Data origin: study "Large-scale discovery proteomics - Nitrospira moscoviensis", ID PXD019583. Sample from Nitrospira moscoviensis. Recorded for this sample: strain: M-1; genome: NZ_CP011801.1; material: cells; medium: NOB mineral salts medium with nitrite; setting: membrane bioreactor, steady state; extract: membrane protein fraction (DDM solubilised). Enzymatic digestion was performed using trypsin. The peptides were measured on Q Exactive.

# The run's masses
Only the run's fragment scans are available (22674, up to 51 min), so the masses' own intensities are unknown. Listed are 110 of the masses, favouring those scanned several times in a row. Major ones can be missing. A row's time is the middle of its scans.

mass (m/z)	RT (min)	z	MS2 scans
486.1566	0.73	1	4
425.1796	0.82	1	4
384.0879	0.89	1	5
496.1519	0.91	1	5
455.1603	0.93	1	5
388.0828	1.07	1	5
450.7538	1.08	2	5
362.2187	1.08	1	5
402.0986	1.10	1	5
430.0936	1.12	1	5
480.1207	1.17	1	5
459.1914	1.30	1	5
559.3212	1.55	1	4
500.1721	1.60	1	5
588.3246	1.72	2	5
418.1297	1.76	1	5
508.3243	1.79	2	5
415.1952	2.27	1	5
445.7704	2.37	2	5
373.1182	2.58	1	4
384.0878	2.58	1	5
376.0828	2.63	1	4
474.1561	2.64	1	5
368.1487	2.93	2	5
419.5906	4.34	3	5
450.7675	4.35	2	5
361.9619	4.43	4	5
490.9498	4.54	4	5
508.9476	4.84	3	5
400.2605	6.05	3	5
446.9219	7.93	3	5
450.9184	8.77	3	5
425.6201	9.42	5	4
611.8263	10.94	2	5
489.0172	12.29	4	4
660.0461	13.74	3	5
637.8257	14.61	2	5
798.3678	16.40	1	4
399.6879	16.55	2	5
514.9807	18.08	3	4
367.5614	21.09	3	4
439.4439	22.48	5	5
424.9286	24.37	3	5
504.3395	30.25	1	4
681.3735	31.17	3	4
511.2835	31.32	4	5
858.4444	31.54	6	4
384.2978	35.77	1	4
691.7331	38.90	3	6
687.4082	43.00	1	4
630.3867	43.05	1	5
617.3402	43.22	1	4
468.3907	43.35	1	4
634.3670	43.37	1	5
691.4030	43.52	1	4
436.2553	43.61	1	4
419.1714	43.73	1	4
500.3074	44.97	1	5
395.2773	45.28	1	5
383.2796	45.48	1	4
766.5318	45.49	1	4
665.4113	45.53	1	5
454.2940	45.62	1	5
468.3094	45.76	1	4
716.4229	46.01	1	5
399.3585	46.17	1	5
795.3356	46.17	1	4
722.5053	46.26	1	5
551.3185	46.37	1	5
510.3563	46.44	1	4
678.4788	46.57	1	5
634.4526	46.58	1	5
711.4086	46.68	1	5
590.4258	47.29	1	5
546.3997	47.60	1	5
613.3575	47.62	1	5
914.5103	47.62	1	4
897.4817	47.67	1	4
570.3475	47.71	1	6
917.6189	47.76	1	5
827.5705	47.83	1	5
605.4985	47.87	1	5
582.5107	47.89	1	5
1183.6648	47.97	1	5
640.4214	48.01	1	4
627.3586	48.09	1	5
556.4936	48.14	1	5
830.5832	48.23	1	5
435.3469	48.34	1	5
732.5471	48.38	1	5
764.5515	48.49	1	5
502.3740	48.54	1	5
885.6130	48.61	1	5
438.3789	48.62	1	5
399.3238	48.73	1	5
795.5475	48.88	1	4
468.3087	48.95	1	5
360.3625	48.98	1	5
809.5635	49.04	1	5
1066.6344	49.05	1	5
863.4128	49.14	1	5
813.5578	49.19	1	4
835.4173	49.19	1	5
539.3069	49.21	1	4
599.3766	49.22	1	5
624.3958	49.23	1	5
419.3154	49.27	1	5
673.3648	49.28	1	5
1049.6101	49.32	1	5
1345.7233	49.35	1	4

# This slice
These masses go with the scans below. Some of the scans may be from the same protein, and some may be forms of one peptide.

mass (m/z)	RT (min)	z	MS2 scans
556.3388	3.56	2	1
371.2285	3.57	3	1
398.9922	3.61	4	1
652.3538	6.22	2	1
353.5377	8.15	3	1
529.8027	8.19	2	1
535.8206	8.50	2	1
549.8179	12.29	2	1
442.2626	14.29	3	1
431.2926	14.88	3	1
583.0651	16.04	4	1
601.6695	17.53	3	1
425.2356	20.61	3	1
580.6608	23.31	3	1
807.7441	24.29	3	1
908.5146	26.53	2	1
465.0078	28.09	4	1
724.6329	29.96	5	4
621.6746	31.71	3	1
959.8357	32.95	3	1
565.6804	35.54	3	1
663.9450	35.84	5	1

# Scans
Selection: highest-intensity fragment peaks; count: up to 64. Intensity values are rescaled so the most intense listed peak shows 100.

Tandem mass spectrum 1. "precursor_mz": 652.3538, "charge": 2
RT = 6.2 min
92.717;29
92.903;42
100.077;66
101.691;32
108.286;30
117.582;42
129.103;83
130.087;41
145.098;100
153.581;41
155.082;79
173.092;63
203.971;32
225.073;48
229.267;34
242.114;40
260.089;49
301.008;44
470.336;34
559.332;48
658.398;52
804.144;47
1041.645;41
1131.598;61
Rank 1: ATSGDTIVRQQK
Certainty: 0.75
Source protein: Valine--tRNA ligase (valS, A0A0K2GDE5), if the peptide is right
Fragment ions: 129.103 is y1-H2O; 130.087 is y1-NH3; 145.098 is a2; 155.082 is b2-H2O; 173.092 is b2; 242.114 is b3-H2O; 260.089 is int SGD; 559.332 is y4; 658.398 is y5; 1131.598 is y10

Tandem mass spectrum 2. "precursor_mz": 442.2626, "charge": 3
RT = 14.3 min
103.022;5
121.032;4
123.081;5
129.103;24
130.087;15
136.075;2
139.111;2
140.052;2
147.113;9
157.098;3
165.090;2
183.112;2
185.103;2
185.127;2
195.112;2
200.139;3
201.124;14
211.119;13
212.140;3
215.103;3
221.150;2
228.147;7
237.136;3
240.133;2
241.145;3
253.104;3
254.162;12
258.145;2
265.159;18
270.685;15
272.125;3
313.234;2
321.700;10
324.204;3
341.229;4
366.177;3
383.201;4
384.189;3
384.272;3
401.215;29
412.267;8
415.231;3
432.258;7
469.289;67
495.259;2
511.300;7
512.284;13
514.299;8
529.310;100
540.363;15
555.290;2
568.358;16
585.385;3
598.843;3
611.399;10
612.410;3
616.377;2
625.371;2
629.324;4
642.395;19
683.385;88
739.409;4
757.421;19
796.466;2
Rank 1: ARIAGVDLPREK
Certainty: 0.99
Source protein: Small ribosomal subunit protein uS13 (rpsM, A0A0K2G9N0)
Fragment ions: 129.103 is y1-H2O; 130.087 is y1-NH3; 147.113 is y1; 157.098 is int GV; 185.127 is int IA; 211.119 is b2-NH3; 215.103 is int VD; 228.147 is b2; 254.162 is int PR; 258.145 is y2-H2O; 265.159 is y4++; 272.125 is int GVD; 313.234 is a3; 321.700 is y5++; 324.204 is b3-NH3; 341.229 is b3; 383.201 is int PRE; 384.272 is a4; 412.267 is b4; 415.231 is y3-NH3; 432.258 is y3; 469.289 is b5; 511.300 is y4-H2O; 512.284 is y4-NH3; 529.310 is y4; 540.363 is a6; 568.358 is b6; 625.371 is y5-NH3; 642.395 is y5; 683.385 is b7; 739.409 is y6-H2O; 757.421 is y6; 796.466 is b8

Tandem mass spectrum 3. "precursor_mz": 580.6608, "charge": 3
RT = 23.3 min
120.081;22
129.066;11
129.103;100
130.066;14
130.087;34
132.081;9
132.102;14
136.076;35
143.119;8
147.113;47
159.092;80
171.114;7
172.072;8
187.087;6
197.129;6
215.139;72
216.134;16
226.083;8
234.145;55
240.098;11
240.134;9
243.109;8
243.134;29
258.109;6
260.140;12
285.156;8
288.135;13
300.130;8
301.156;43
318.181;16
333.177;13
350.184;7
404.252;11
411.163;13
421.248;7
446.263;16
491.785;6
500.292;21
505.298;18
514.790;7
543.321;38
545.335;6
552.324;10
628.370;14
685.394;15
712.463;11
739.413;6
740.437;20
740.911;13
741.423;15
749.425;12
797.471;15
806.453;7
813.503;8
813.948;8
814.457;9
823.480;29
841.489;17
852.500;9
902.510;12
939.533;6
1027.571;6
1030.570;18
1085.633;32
Rank 1: IEQNGLPDRLVTGLSK
Certainty: 0.99
Source protein: Transcriptional regulator, MarR family (NITMOv2_3818, A0A0K2GGW6)
Fragment ions: 129.103 is y1-H2O; 130.087 is y1-NH3; 147.113 is y1; 215.139 is a2; 216.134 is y2-H2O; 234.145 is y2; 243.134 is b2; 285.156 is int NGL; 300.130 is int QNG; 404.252 is y4; 505.298 is y5; 543.321 is y10++; 628.370 is y12++; 685.394 is y13++; 740.911 is y14-NH3++; 749.425 is y14++; 813.948 is y15++; 814.457 is y15++ 13C; 1085.633 is y10

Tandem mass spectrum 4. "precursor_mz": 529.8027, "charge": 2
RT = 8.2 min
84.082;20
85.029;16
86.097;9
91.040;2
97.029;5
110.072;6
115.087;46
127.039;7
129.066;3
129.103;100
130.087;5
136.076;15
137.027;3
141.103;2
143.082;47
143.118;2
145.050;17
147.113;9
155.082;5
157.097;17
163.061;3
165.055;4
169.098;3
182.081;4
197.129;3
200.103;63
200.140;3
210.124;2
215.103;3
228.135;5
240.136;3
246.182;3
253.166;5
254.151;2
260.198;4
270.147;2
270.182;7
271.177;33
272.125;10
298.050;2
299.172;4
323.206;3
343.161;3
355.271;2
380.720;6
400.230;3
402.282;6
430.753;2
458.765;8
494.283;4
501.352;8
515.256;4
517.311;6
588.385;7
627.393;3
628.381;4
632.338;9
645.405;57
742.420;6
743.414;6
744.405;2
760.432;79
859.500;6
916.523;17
Rank 1: AAGVDGSVRVK
Certainty: 0.99
Source protein: Small ribosomal subunit protein uS13 (rpsM, A0A0K2G9N0)
Fragment ions: 84.082 is immonium K-NH3; 115.087 is a2; 129.066 is int AG; 129.103 is y1-H2O; 130.087 is y1-NH3; 143.082 is b2; 147.113 is y1; 157.097 is int GV; 200.103 is b3; 215.103 is int VD; 228.135 is int AGV; 246.182 is y2; 271.177 is a4; 272.125 is int GVD; 299.172 is b4; 323.206 is y6++; 343.161 is int AGVD; 380.720 is y7++; 400.230 is int GSVR; 402.282 is y3; 458.765 is y9++; 494.283 is y10++; 501.352 is y4; 588.385 is y5; 627.393 is y6-H2O; 628.381 is y6-NH3; 645.405 is y6; 742.420 is y7-H2O; 760.432 is y7; 859.500 is y8; 916.523 is y9

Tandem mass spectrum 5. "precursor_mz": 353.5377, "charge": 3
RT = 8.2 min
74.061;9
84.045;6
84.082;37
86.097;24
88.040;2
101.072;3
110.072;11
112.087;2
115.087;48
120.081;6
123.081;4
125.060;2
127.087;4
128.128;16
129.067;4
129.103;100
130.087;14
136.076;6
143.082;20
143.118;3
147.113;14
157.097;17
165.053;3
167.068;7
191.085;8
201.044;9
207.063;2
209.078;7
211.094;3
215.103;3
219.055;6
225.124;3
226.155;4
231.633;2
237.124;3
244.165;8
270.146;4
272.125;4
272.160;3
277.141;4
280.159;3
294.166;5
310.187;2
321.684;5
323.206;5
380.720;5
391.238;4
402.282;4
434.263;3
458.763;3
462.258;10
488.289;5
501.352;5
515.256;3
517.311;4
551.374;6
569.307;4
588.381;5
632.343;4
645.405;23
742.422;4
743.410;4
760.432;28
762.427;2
Same neutral mass as scan 4, at another charge and at about the same time. The peaks in common include that scan's y3, y4, y5, y6, y6++, y7, y7++ and y9++.
Rank 1: AAGVDGSVRVK
Certainty: 0.99
Source protein: Small ribosomal subunit protein uS13 (rpsM, A0A0K2G9N0)
Fragment ions: 74.061 is y1++; 84.082 is immonium K-NH3; 88.040 is immonium D; 112.087 is immonium R-NH3; 115.087 is a2; 129.103 is y1-H2O; 130.087 is y1-NH3; 143.082 is b2; 147.113 is y1; 272.125 is int GVD; 323.206 is y6++; 380.720 is y7++; 402.282 is y3; 458.763 is y9++; 501.352 is y4; 588.381 is y5; 645.405 is y6; 742.422 is y7-H2O; 743.410 is y7-NH3; 760.432 is y7

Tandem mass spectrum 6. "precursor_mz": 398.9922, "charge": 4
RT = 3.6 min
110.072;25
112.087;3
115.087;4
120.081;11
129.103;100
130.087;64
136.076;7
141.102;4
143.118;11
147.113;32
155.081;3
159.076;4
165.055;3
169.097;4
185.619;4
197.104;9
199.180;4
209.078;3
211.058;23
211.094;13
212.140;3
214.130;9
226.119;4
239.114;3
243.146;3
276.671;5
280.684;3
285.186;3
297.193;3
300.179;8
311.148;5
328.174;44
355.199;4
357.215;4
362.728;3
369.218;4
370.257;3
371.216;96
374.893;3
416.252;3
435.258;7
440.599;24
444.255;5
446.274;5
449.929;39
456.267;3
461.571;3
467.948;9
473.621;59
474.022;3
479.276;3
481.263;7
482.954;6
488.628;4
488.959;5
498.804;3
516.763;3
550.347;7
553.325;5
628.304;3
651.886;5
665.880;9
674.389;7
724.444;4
Rank 1: GRRAGVGSKPRPAGVK
Certainty: 0.99
Source protein: Small ribosomal subunit protein uS13 (rpsM, A0A0K2G9N0)
Fragment ions: 112.087 is immonium R-NH3; 129.103 is y1-H2O; 130.087 is y1-NH3; 141.102 is int PA-CO; 147.113 is y1; 169.097 is int PA; 185.619 is b3++; 197.104 is b2-NH3; 214.130 is b2; 226.119 is int PAG; 357.215 is y4-NH3; 362.728 is y7++; 374.893 is b11+++; 435.258 is b9++; 449.929 is b14+++; 479.276 is int PRPAG; 481.263 is b5-NH3; 482.954 is b15+++; 498.804 is y10++; 553.325 is b11-NH3++; 665.880 is b14-NH3++; 674.389 is b14++; 724.444 is y7

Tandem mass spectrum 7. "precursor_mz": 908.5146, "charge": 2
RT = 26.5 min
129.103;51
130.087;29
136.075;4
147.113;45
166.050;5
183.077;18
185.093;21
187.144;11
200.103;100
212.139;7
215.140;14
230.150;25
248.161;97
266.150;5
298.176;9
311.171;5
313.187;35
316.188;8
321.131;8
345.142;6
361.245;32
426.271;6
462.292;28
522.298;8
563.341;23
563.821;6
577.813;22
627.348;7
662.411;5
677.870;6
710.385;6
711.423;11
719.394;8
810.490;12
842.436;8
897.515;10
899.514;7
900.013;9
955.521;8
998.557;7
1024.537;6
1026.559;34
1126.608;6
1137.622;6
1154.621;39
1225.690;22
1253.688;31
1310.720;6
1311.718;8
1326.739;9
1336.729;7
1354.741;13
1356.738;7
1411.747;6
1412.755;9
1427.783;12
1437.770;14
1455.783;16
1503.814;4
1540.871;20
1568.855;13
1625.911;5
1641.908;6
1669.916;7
Rank 1: AQIIERVSEQVTTLTK
Certainty: 0.99
Source protein: Integration host factor (IHF), DNA-binding protein, beta subunit (ihfB, A0A0K2G866)
Fragment ions: 129.103 is y1-H2O; 130.087 is y1-NH3; 147.113 is y1; 183.077 is b2-NH3; 187.144 is int TL-CO; 200.103 is b2; 215.140 is int TL; 230.150 is y2-H2O; 248.161 is y2; 298.176 is int TTL-H2O; 313.187 is b3; 316.188 is int TTL; 345.142 is int SEQ; 361.245 is y3; 426.271 is b4; 462.292 is y4; 563.341 is y5; 577.813 is b10++; 627.348 is b11++; 662.411 is y6; 677.870 is b12++; 711.423 is b6; 719.394 is b13-H2O++; 810.490 is b7; 897.515 is b8; 899.514 is precursor-H2O++; 900.013 is precursor-H2O++ 13C; 1026.559 is b9; 1154.621 is b10; 1225.690 is a11; 1253.688 is b11; 1326.739 is a12; 1336.729 is b12-H2O; 1354.741 is b12; 1427.783 is a13; 1437.770 is b13-H2O; 1455.783 is b13; 1540.871 is a14; 1568.855 is b14; 1669.916 is b15

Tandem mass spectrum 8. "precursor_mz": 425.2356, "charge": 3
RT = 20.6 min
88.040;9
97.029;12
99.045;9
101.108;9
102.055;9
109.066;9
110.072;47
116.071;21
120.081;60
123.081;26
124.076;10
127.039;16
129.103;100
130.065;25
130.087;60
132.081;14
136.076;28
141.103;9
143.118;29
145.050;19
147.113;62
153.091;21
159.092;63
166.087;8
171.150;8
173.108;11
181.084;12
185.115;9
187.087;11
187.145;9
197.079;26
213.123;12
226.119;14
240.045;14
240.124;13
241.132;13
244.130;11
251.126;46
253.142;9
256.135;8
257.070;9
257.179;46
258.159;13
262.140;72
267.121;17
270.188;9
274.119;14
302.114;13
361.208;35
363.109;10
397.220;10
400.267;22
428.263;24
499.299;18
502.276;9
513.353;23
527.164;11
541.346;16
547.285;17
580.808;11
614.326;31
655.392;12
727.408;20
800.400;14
Rank 1: LTRGLADWVDK
Certainty: 0.99
Source protein: Uncharacterized protein (NITMOv2_3123, A0A0K2GFZ0)
Fragment ions: 88.040 is immonium D; 101.108 is immonium K; 129.103 is y1-H2O; 130.087 is y1-NH3; 147.113 is y1; 159.092 is immonium W; 187.145 is a2; 244.130 is y2-H2O; 262.140 is y2; 361.208 is y3; 400.267 is a4; 428.263 is b4; 513.353 is a5; 541.346 is b5; 547.285 is y4; 580.808 is y10++; 727.408 is b7

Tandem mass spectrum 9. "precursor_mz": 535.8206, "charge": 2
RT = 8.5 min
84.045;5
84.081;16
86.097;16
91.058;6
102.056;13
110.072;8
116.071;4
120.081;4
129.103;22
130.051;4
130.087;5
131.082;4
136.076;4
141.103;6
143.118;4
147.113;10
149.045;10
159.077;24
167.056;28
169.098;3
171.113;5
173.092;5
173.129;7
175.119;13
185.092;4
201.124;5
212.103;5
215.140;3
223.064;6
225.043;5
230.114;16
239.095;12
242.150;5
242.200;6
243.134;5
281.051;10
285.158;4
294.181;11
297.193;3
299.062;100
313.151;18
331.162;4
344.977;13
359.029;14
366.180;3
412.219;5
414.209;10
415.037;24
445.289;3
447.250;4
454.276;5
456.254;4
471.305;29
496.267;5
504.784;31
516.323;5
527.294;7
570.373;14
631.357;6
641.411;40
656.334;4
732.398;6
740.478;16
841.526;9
Rank 1: TGATVAVPAKR
Certainty: 0.99
Source protein: Integration host factor (IHF), DNA-binding protein, beta subunit (ihfB, A0A0K2G866)
Fragment ions: 84.081 is immonium K-NH3; 131.082 is a2; 159.077 is b2; 175.119 is y1; 212.103 is b3-H2O; 230.114 is b3; 297.193 is int PAK; 313.151 is b4-H2O; 331.162 is b4; 412.219 is b5-H2O; 454.276 is y4-NH3; 471.305 is y4; 570.373 is y5; 641.411 is y6; 740.478 is y7; 841.526 is y8

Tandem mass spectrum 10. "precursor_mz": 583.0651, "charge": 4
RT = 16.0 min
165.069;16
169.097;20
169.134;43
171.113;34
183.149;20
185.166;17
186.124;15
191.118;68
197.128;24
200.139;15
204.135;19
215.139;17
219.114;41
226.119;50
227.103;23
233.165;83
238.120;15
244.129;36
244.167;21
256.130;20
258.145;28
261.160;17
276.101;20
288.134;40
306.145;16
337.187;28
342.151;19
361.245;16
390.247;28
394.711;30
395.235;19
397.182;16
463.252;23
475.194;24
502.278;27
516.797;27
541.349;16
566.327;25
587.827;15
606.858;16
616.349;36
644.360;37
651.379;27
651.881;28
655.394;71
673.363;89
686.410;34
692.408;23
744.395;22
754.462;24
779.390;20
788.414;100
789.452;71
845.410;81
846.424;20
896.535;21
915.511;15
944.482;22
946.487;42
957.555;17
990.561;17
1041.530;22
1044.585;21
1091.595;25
Rank 1: KDPPLRPLDPASPVGDGPESRK at M+1
Certainty: 0.90
Source protein: Uncharacterized protein (NITMOv2_3123, A0A0K2GFZ0)
Fragment ions: 226.119 is b2-H2O; 227.103 is b2-NH3; 238.120 is int PAS-H2O; 244.129 is b2; 256.130 is int PAS; 337.187 is y6++; 390.247 is y3; 516.797 is b9++; 616.349 is y5; 644.360 is b12++; 673.363 is y6; 692.408 is int PLRPLD; 845.410 is y8; 944.482 is y9; 1041.530 is y10

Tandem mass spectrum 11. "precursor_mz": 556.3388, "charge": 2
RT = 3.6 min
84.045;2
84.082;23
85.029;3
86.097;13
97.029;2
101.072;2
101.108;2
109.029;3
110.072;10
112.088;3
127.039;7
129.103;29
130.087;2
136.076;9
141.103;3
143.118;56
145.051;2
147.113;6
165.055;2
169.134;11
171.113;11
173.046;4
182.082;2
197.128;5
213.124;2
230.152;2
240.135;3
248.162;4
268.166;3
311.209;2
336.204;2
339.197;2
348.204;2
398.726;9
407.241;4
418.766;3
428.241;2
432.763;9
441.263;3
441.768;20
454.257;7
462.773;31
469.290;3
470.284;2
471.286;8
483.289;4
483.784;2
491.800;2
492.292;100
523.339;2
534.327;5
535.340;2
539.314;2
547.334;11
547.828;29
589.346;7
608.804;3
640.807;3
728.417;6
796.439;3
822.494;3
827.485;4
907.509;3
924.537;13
Rank 1: GLPVRGQRTK
Certainty: 0.99
Source protein: Small ribosomal subunit protein uS13 (rpsM, A0A0K2G9N0)
Fragment ions: 84.045 is immonium Q-NH3; 84.082 is immonium K-NH3; 86.097 is immonium L/I; 101.072 is immonium Q; 101.108 is immonium K; 112.088 is immonium R-NH3; 129.103 is y1-H2O; 130.087 is y1-NH3; 143.118 is a2; 147.113 is y1; 169.134 is int PV-CO; 171.113 is b2; 197.128 is int PV; 230.152 is y2-H2O; 248.162 is y2; 268.166 is b3; 432.763 is b8++; 462.773 is y8-NH3++; 471.286 is y8++; 483.289 is b9++; 523.339 is b5; 547.334 is precursor-H2O++; 547.828 is precursor-NH3++; 589.346 is y5; 728.417 is y6-NH3; 827.485 is y7-NH3; 924.537 is y8-NH3

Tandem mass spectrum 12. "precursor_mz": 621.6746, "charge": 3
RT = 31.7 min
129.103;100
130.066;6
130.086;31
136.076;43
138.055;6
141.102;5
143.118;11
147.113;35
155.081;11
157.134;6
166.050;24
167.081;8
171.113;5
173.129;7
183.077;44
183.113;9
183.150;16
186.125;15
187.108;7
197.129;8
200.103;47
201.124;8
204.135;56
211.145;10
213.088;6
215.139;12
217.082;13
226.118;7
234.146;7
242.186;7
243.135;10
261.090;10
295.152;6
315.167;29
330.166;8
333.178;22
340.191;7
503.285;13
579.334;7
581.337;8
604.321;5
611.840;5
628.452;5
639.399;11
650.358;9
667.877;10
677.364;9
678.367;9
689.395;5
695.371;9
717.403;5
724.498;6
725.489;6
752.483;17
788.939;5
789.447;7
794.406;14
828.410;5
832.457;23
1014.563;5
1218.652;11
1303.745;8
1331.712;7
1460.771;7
Rank 1: AQSEILSRALGSFGIEGK
Certainty: 0.99
Source protein: DNA translocase FtsK 2 (ftsK, A0A0K2G7I9)
Fragment ions: 129.103 is y1-H2O; 130.086 is y1-NH3; 147.113 is y1; 183.077 is b2-NH3; 186.125 is y2-H2O; 187.108 is y2-NH3; 200.103 is b2; 204.135 is y2; 315.167 is y3-H2O; 330.166 is int SEI; 333.178 is y3; 503.285 is y5; 650.358 is y6; 667.877 is y13++; 788.939 is y15++; 789.447 is y15++ 13C; 794.406 is y8; 832.457 is y16++

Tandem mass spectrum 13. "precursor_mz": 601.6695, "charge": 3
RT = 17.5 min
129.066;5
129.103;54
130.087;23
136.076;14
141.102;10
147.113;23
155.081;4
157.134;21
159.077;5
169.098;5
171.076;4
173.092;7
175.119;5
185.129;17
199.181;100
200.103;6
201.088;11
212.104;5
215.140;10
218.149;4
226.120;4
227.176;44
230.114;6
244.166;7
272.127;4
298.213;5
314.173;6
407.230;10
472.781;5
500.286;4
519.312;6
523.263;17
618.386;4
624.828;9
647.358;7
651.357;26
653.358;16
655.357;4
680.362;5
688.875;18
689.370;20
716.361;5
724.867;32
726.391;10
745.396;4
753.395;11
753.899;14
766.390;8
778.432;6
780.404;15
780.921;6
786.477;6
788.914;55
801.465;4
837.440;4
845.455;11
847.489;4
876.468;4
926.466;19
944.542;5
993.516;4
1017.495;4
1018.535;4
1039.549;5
Rank 1: LLAEAGVRNIDAYNRK
Certainty: 0.99
Source protein: DNA translocase FtsK 2 (ftsK, A0A0K2G7I9)
Fragment ions: 129.066 is int AG; 129.103 is y1-H2O; 130.087 is y1-NH3; 136.076 is immonium Y; 147.113 is y1; 157.134 is int LA-CO; 173.092 is int AE-CO; 185.129 is int LA; 199.181 is a2; 201.088 is int AE; 227.176 is b2; 272.127 is int AEA; 298.213 is b3; 314.173 is int LAE; 519.312 is b10++; 651.357 is y5; 653.358 is y11++; 680.362 is y12-NH3++; 688.875 is y12++; 689.370 is y12++ 13C; 753.395 is y13++; 753.899 is y13++ 13C; 766.390 is y6; 780.404 is y14-NH3++; 788.914 is y14++; 845.455 is y15++; 993.516 is y8

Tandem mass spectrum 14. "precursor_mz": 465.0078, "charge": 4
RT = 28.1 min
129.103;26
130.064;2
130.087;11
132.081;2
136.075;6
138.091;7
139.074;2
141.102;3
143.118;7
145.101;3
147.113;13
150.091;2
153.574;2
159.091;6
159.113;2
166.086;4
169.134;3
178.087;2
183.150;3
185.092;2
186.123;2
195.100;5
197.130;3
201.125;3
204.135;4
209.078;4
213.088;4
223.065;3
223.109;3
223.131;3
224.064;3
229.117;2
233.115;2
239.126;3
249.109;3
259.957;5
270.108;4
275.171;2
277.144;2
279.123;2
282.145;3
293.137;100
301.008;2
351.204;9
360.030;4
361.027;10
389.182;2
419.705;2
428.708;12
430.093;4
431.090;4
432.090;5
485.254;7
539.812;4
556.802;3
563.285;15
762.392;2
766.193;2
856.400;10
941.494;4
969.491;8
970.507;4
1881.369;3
Rank 1: AHDRFGTAIVLLPDGFK
Certainty: 0.90
Source protein: CBS domain-containing protein (NITMOv2_1028, A0A0K2G9D0)
Fragment ions: 129.103 is y1-H2O; 130.087 is y1-NH3; 147.113 is y1; 270.108 is int PDG; 282.145 is y5++; 351.204 is y3; 419.705 is b8-H2O++; 428.708 is b8++; 485.254 is b9++; 563.285 is y5; 856.400 is b8; 941.494 is a9; 969.491 is b9

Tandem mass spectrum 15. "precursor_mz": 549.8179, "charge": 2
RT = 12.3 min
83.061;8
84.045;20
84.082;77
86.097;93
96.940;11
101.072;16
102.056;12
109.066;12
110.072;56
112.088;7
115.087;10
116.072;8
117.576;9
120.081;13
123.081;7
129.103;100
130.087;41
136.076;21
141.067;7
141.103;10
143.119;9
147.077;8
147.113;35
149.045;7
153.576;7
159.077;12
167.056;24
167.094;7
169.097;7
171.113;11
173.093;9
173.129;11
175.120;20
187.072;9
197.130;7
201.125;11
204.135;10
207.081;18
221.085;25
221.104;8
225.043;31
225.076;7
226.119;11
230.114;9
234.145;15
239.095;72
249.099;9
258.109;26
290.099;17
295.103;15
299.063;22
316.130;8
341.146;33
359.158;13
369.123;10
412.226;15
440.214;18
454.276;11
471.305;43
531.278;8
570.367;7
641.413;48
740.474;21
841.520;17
Rank 1: [Formyl]-TGATVAVPAKR
Certainty: 0.45
Source protein: Integration host factor (IHF), DNA-binding protein, beta subunit (ihfB, A0A0K2G866), if the peptide is right
Fragment ions: 84.082 is immonium K-NH3; 102.056 is a1; 112.088 is immonium R-NH3; 159.077 is a2; 175.120 is y1; 187.072 is b2; 230.114 is a3; 258.109 is b3; 341.146 is b4-H2O; 359.158 is b4; 440.214 is b5-H2O; 454.276 is y4-NH3; 471.305 is y4; 641.413 is y6; 740.474 is y7; 841.520 is y8

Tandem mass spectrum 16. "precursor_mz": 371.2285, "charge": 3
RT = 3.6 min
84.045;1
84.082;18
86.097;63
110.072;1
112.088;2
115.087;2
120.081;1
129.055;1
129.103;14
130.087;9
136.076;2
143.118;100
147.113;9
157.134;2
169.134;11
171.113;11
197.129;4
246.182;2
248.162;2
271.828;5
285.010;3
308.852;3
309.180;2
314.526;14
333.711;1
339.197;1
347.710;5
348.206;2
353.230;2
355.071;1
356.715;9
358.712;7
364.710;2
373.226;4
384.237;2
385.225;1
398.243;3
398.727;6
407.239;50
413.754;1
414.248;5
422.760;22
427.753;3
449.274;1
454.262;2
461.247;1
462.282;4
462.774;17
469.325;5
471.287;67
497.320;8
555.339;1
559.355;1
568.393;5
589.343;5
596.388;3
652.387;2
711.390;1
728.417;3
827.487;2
The same neutral mass as scan 11, in a different charge state and at about the same time. The peaks in common include scan 11's b2, y1, y2, y5 and y8++.
Rank 1: GLPVRGQRTK
Certainty: 0.99
Source protein: Small ribosomal subunit protein uS13 (rpsM, A0A0K2G9N0)
Fragment ions: 84.045 is immonium Q-NH3; 84.082 is immonium K-NH3; 86.097 is immonium L/I; 112.088 is immonium R-NH3; 129.103 is y1-H2O; 130.087 is y1-NH3; 143.118 is a2; 147.113 is y1; 169.134 is int PV-CO; 171.113 is b2; 197.129 is int PV; 248.162 is y2; 314.526 is y8+++; 353.230 is int PVR; 364.710 is y6-NH3++; 373.226 is y6++; 413.754 is y7-H2O++; 414.248 is y7-NH3++; 422.760 is y7++; 462.282 is y8-H2O++; 462.774 is y8-NH3++; 471.287 is y8++; 589.343 is y5; 728.417 is y6-NH3; 827.487 is y7-NH3

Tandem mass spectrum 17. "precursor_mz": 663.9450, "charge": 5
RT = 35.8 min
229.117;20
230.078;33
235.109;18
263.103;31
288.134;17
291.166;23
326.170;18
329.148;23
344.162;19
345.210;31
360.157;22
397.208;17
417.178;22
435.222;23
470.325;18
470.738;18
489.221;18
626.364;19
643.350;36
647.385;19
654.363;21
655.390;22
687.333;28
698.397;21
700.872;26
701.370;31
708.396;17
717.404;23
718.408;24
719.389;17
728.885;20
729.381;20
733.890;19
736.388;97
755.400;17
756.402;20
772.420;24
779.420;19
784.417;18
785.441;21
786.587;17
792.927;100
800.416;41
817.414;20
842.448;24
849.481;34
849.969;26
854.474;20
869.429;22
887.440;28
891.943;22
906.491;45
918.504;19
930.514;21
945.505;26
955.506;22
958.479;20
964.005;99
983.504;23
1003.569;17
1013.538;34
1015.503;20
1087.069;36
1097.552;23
Rank 1: M[Oxidation]NARPTISAGQFVDNLLATGRYTFTRAEAK
Certainty: 0.90
Source protein: Uncharacterized protein (NITMOv2_3123, A0A0K2GFZ0)
Fragment ions: 230.078 is int DN; 329.148 is int VDN; 344.162 is b6++; 435.222 is b8-H2O++; 470.738 is b9-H2O++; 489.221 is b4; 687.333 is b6; 700.872 is y12++; 701.370 is y12++ 13C; 736.388 is y13++; 784.417 is y14-NH3++; 792.927 is y14++; 800.416 is b7; 849.481 is y15++; 869.429 is b8-H2O; 887.440 is b8; 906.491 is y16++; 955.506 is y17-NH3++; 958.479 is b9; 964.005 is y17++; 1013.538 is y18++; 1015.503 is b10; 1087.069 is y19++

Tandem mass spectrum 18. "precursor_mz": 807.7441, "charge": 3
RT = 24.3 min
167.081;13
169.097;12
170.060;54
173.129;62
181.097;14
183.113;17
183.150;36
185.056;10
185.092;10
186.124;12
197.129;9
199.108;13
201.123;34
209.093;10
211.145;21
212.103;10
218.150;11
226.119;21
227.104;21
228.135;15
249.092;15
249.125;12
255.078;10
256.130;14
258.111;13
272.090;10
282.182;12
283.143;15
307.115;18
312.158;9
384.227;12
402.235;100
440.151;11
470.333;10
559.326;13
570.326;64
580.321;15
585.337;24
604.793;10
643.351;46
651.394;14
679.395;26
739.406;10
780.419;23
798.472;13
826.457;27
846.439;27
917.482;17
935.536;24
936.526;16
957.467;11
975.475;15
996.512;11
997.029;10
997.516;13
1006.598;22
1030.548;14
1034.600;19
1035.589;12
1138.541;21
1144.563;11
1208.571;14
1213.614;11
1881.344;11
Rank 1: VTEVRPGPVVTM[Oxidation]YEFEPAPGTK at M+1
Certainty: 0.99
Source protein: DNA translocase FtsK 2 (ftsK, A0A0K2G7I9)
Fragment ions: 173.129 is a2; 183.113 is b2-H2O; 201.123 is b2; 226.119 is int APG; 228.135 is y5-H2O++; 256.130 is int PGT; 312.158 is b3-H2O; 384.227 is y4-H2O; 402.235 is y4; 440.151 is int M[Oxidation]YE; 559.326 is b11-H2O++; 570.326 is y6; 585.337 is b5; 739.406 is b7; 846.439 is y8; 935.536 is b9; 957.467 is y9-H2O; 975.475 is y9; 996.512 is y18++; 1034.600 is b10; 1138.541 is y10

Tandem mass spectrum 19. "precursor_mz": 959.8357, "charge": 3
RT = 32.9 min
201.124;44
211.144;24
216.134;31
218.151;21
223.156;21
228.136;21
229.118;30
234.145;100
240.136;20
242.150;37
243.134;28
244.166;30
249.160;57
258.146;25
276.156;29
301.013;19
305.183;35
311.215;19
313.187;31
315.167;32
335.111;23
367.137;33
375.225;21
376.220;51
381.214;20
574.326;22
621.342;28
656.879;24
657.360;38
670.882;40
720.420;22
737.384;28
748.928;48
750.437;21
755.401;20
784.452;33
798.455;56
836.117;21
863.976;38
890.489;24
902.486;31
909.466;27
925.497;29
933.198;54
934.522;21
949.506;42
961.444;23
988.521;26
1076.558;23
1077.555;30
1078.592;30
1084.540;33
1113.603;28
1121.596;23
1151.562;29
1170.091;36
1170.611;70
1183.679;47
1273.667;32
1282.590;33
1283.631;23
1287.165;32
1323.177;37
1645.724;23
Rank 1: [Gln->pyro-Glu]-QRYGRIVNIASVVGVMGNAGQANYAASK
Certainty: 0.90
Source protein: 3-oxoacyl-[acyl-carrier-protein] reductase (fabG, A0A0K2G836)
Fragment ions: 216.134 is y2-H2O; 234.145 is y2; 240.136 is int ASV-H2O; 258.146 is int ASV; 305.183 is y3; 376.220 is y4; 621.342 is b11++; 670.882 is b12++; 720.420 is b13++; 748.928 is b14++; 798.455 is b15++; 863.976 is b16++; 949.506 is b18++; 1077.555 is b21++; 1151.562 is y12; 1170.091 is b23++; 1282.590 is y13; 1287.165 is b25++

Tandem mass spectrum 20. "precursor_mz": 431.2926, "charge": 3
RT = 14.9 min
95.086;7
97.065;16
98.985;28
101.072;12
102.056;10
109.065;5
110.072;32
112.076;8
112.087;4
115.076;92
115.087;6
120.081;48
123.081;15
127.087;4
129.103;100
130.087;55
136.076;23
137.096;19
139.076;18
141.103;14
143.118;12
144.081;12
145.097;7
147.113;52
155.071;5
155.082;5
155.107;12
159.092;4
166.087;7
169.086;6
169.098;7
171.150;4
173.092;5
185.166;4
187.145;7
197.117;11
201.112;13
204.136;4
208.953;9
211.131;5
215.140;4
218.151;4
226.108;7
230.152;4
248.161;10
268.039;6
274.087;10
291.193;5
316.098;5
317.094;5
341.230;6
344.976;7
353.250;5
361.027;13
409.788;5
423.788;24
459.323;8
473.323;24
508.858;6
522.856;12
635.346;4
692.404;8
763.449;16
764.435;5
Rank 1: RPRPIILVVTK
Certainty: 0.90
Source protein: GTPase Era (era, A0A0K2GFT4)
Fragment ions: 112.087 is immonium R-NH3; 129.103 is y1-H2O; 130.087 is y1-NH3; 147.113 is y1; 215.140 is y4-NH3++; 230.152 is y2-H2O; 248.161 is y2; 423.788 is b7++; 473.323 is b8++; 522.856 is b9++

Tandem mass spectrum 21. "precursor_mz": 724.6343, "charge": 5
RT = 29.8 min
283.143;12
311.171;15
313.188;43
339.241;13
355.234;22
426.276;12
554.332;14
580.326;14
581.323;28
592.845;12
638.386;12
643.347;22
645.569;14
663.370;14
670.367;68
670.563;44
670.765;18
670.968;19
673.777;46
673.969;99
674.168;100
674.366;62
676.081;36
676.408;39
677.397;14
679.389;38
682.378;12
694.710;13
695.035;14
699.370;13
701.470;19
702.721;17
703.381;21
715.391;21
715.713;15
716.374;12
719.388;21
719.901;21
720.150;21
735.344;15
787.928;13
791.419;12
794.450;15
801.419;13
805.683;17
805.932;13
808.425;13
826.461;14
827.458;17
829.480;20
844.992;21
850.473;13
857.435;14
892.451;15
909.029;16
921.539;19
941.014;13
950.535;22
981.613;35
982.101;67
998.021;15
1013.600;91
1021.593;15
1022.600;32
Rank 1: no reliable match

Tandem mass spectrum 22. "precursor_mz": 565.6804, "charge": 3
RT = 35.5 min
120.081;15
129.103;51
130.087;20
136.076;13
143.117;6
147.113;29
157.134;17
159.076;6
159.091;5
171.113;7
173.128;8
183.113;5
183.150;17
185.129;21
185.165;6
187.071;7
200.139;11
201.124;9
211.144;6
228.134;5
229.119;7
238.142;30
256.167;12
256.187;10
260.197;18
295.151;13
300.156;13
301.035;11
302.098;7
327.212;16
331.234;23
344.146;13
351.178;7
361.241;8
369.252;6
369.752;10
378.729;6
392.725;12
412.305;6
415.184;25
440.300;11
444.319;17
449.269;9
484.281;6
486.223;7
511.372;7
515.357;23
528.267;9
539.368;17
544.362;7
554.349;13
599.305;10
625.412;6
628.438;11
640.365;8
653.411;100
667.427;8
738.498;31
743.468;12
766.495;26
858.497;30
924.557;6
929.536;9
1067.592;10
Rank 1: VARIVNLADDLALALK
Certainty: 0.99
Source protein: DNA translocase FtsK 2 (ftsK, A0A0K2G7I9)
Fragment ions: 129.103 is y1-H2O; 130.087 is y1-NH3; 143.117 is a2; 147.113 is y1; 157.134 is int LA-CO; 159.076 is int AD-CO; 171.113 is b2; 185.129 is int LA; 187.071 is int AD; 200.139 is int NL-CO; 201.124 is int DL-CO; 228.134 is int NL; 229.119 is int DL; 256.167 is int ALA; 260.197 is y2; 300.156 is int LAD; 302.098 is int ADD; 327.212 is b3; 331.234 is y3; 344.146 is int DDL; 369.252 is int LALA; 412.305 is a4; 415.184 is int LADD; 440.300 is b4; 444.319 is y4; 511.372 is a5; 515.357 is y5; 539.368 is b5; 625.412 is a6; 628.438 is y6; 653.411 is b6; 738.498 is a7; 743.468 is y7; 766.495 is b7; 858.497 is y8; 929.536 is y9; 1067.592 is b10

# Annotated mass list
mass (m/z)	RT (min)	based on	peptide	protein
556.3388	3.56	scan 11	GLPVRGQRTK	rpsM
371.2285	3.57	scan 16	GLPVRGQRTK	rpsM
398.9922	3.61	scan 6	GRRAGVGSKPRPAGVK	rpsM
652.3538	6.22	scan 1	ATSGDTIVRQQK (uncertain)	valS, if the peptide is right
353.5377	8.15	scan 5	AAGVDGSVRVK	rpsM
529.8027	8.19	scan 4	AAGVDGSVRVK	rpsM
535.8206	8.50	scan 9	TGATVAVPAKR	ihfB
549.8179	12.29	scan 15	[Formyl]-TGATVAVPAKR (only a guess)	ihfB, if the peptide is right
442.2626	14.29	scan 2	ARIAGVDLPREK	rpsM
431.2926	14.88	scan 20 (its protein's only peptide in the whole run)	RPRPIILVVTK	era (rests on one peptide)
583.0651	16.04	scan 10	KDPPLRPLDPASPVGDGPESRK at M+1	Uncharacterized protein (A0A0K2GFZ0)
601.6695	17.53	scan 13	LLAEAGVRNIDAYNRK	ftsK
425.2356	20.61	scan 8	LTRGLADWVDK	Uncharacterized protein (A0A0K2GFZ0)
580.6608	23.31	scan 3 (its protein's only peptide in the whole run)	IEQNGLPDRLVTGLSK	Transcriptional regulator, MarR family (A0A0K2GGW6) (rests on one peptide)
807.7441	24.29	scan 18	VTEVRPGPVVTM[Oxidation]YEFEPAPGTK at M+1	ftsK
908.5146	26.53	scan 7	AQIIERVSEQVTTLTK	ihfB
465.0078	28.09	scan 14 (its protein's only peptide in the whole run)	AHDRFGTAIVLLPDGFK	CBS domain-containing protein (A0A0K2G9D0) (rests on one peptide)
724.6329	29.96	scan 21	not assigned	-
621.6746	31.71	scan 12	AQSEILSRALGSFGIEGK	ftsK
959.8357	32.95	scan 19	[Gln->pyro-Glu]-QRYGRIVNIASVVGVMGNAGQANYAASK	fabG
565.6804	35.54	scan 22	VARIVNLADDLALALK	ftsK
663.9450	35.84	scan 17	M[Oxidation]NARPTISAGQFVDNLLATGRYTFTRAEAK	Uncharacterized protein (A0A0K2GFZ0)

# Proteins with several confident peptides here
- Scans 2, 4, 5, 6, 11 and 16: 4 peptides of Small ribosomal subunit protein uS13 (rpsM, A0A0K2G9N0). These scans cover residues 2-13, 36-46, 95-104 and 112-127 of its 130 residues.
- Scans 7 and 9: 2 peptides of Integration host factor (IHF), DNA-binding protein, beta subunit (ihfB, A0A0K2G866). These scans cover residues 4-19 and 66-76 of its 92 residues. Scan 15 may belong here too.
- Scans 8, 10 and 17: 3 peptides of Uncharacterized protein (NITMOv2_3123, A0A0K2GFZ0). These scans cover residues 1-30 and 223-255 of its 268 residues.
- Scans 12, 13, 18 and 22: 4 peptides of DNA translocase FtsK 2 (ftsK, A0A0K2G7I9). These scans cover residues 320-375 and 523-538 of its 809 residues.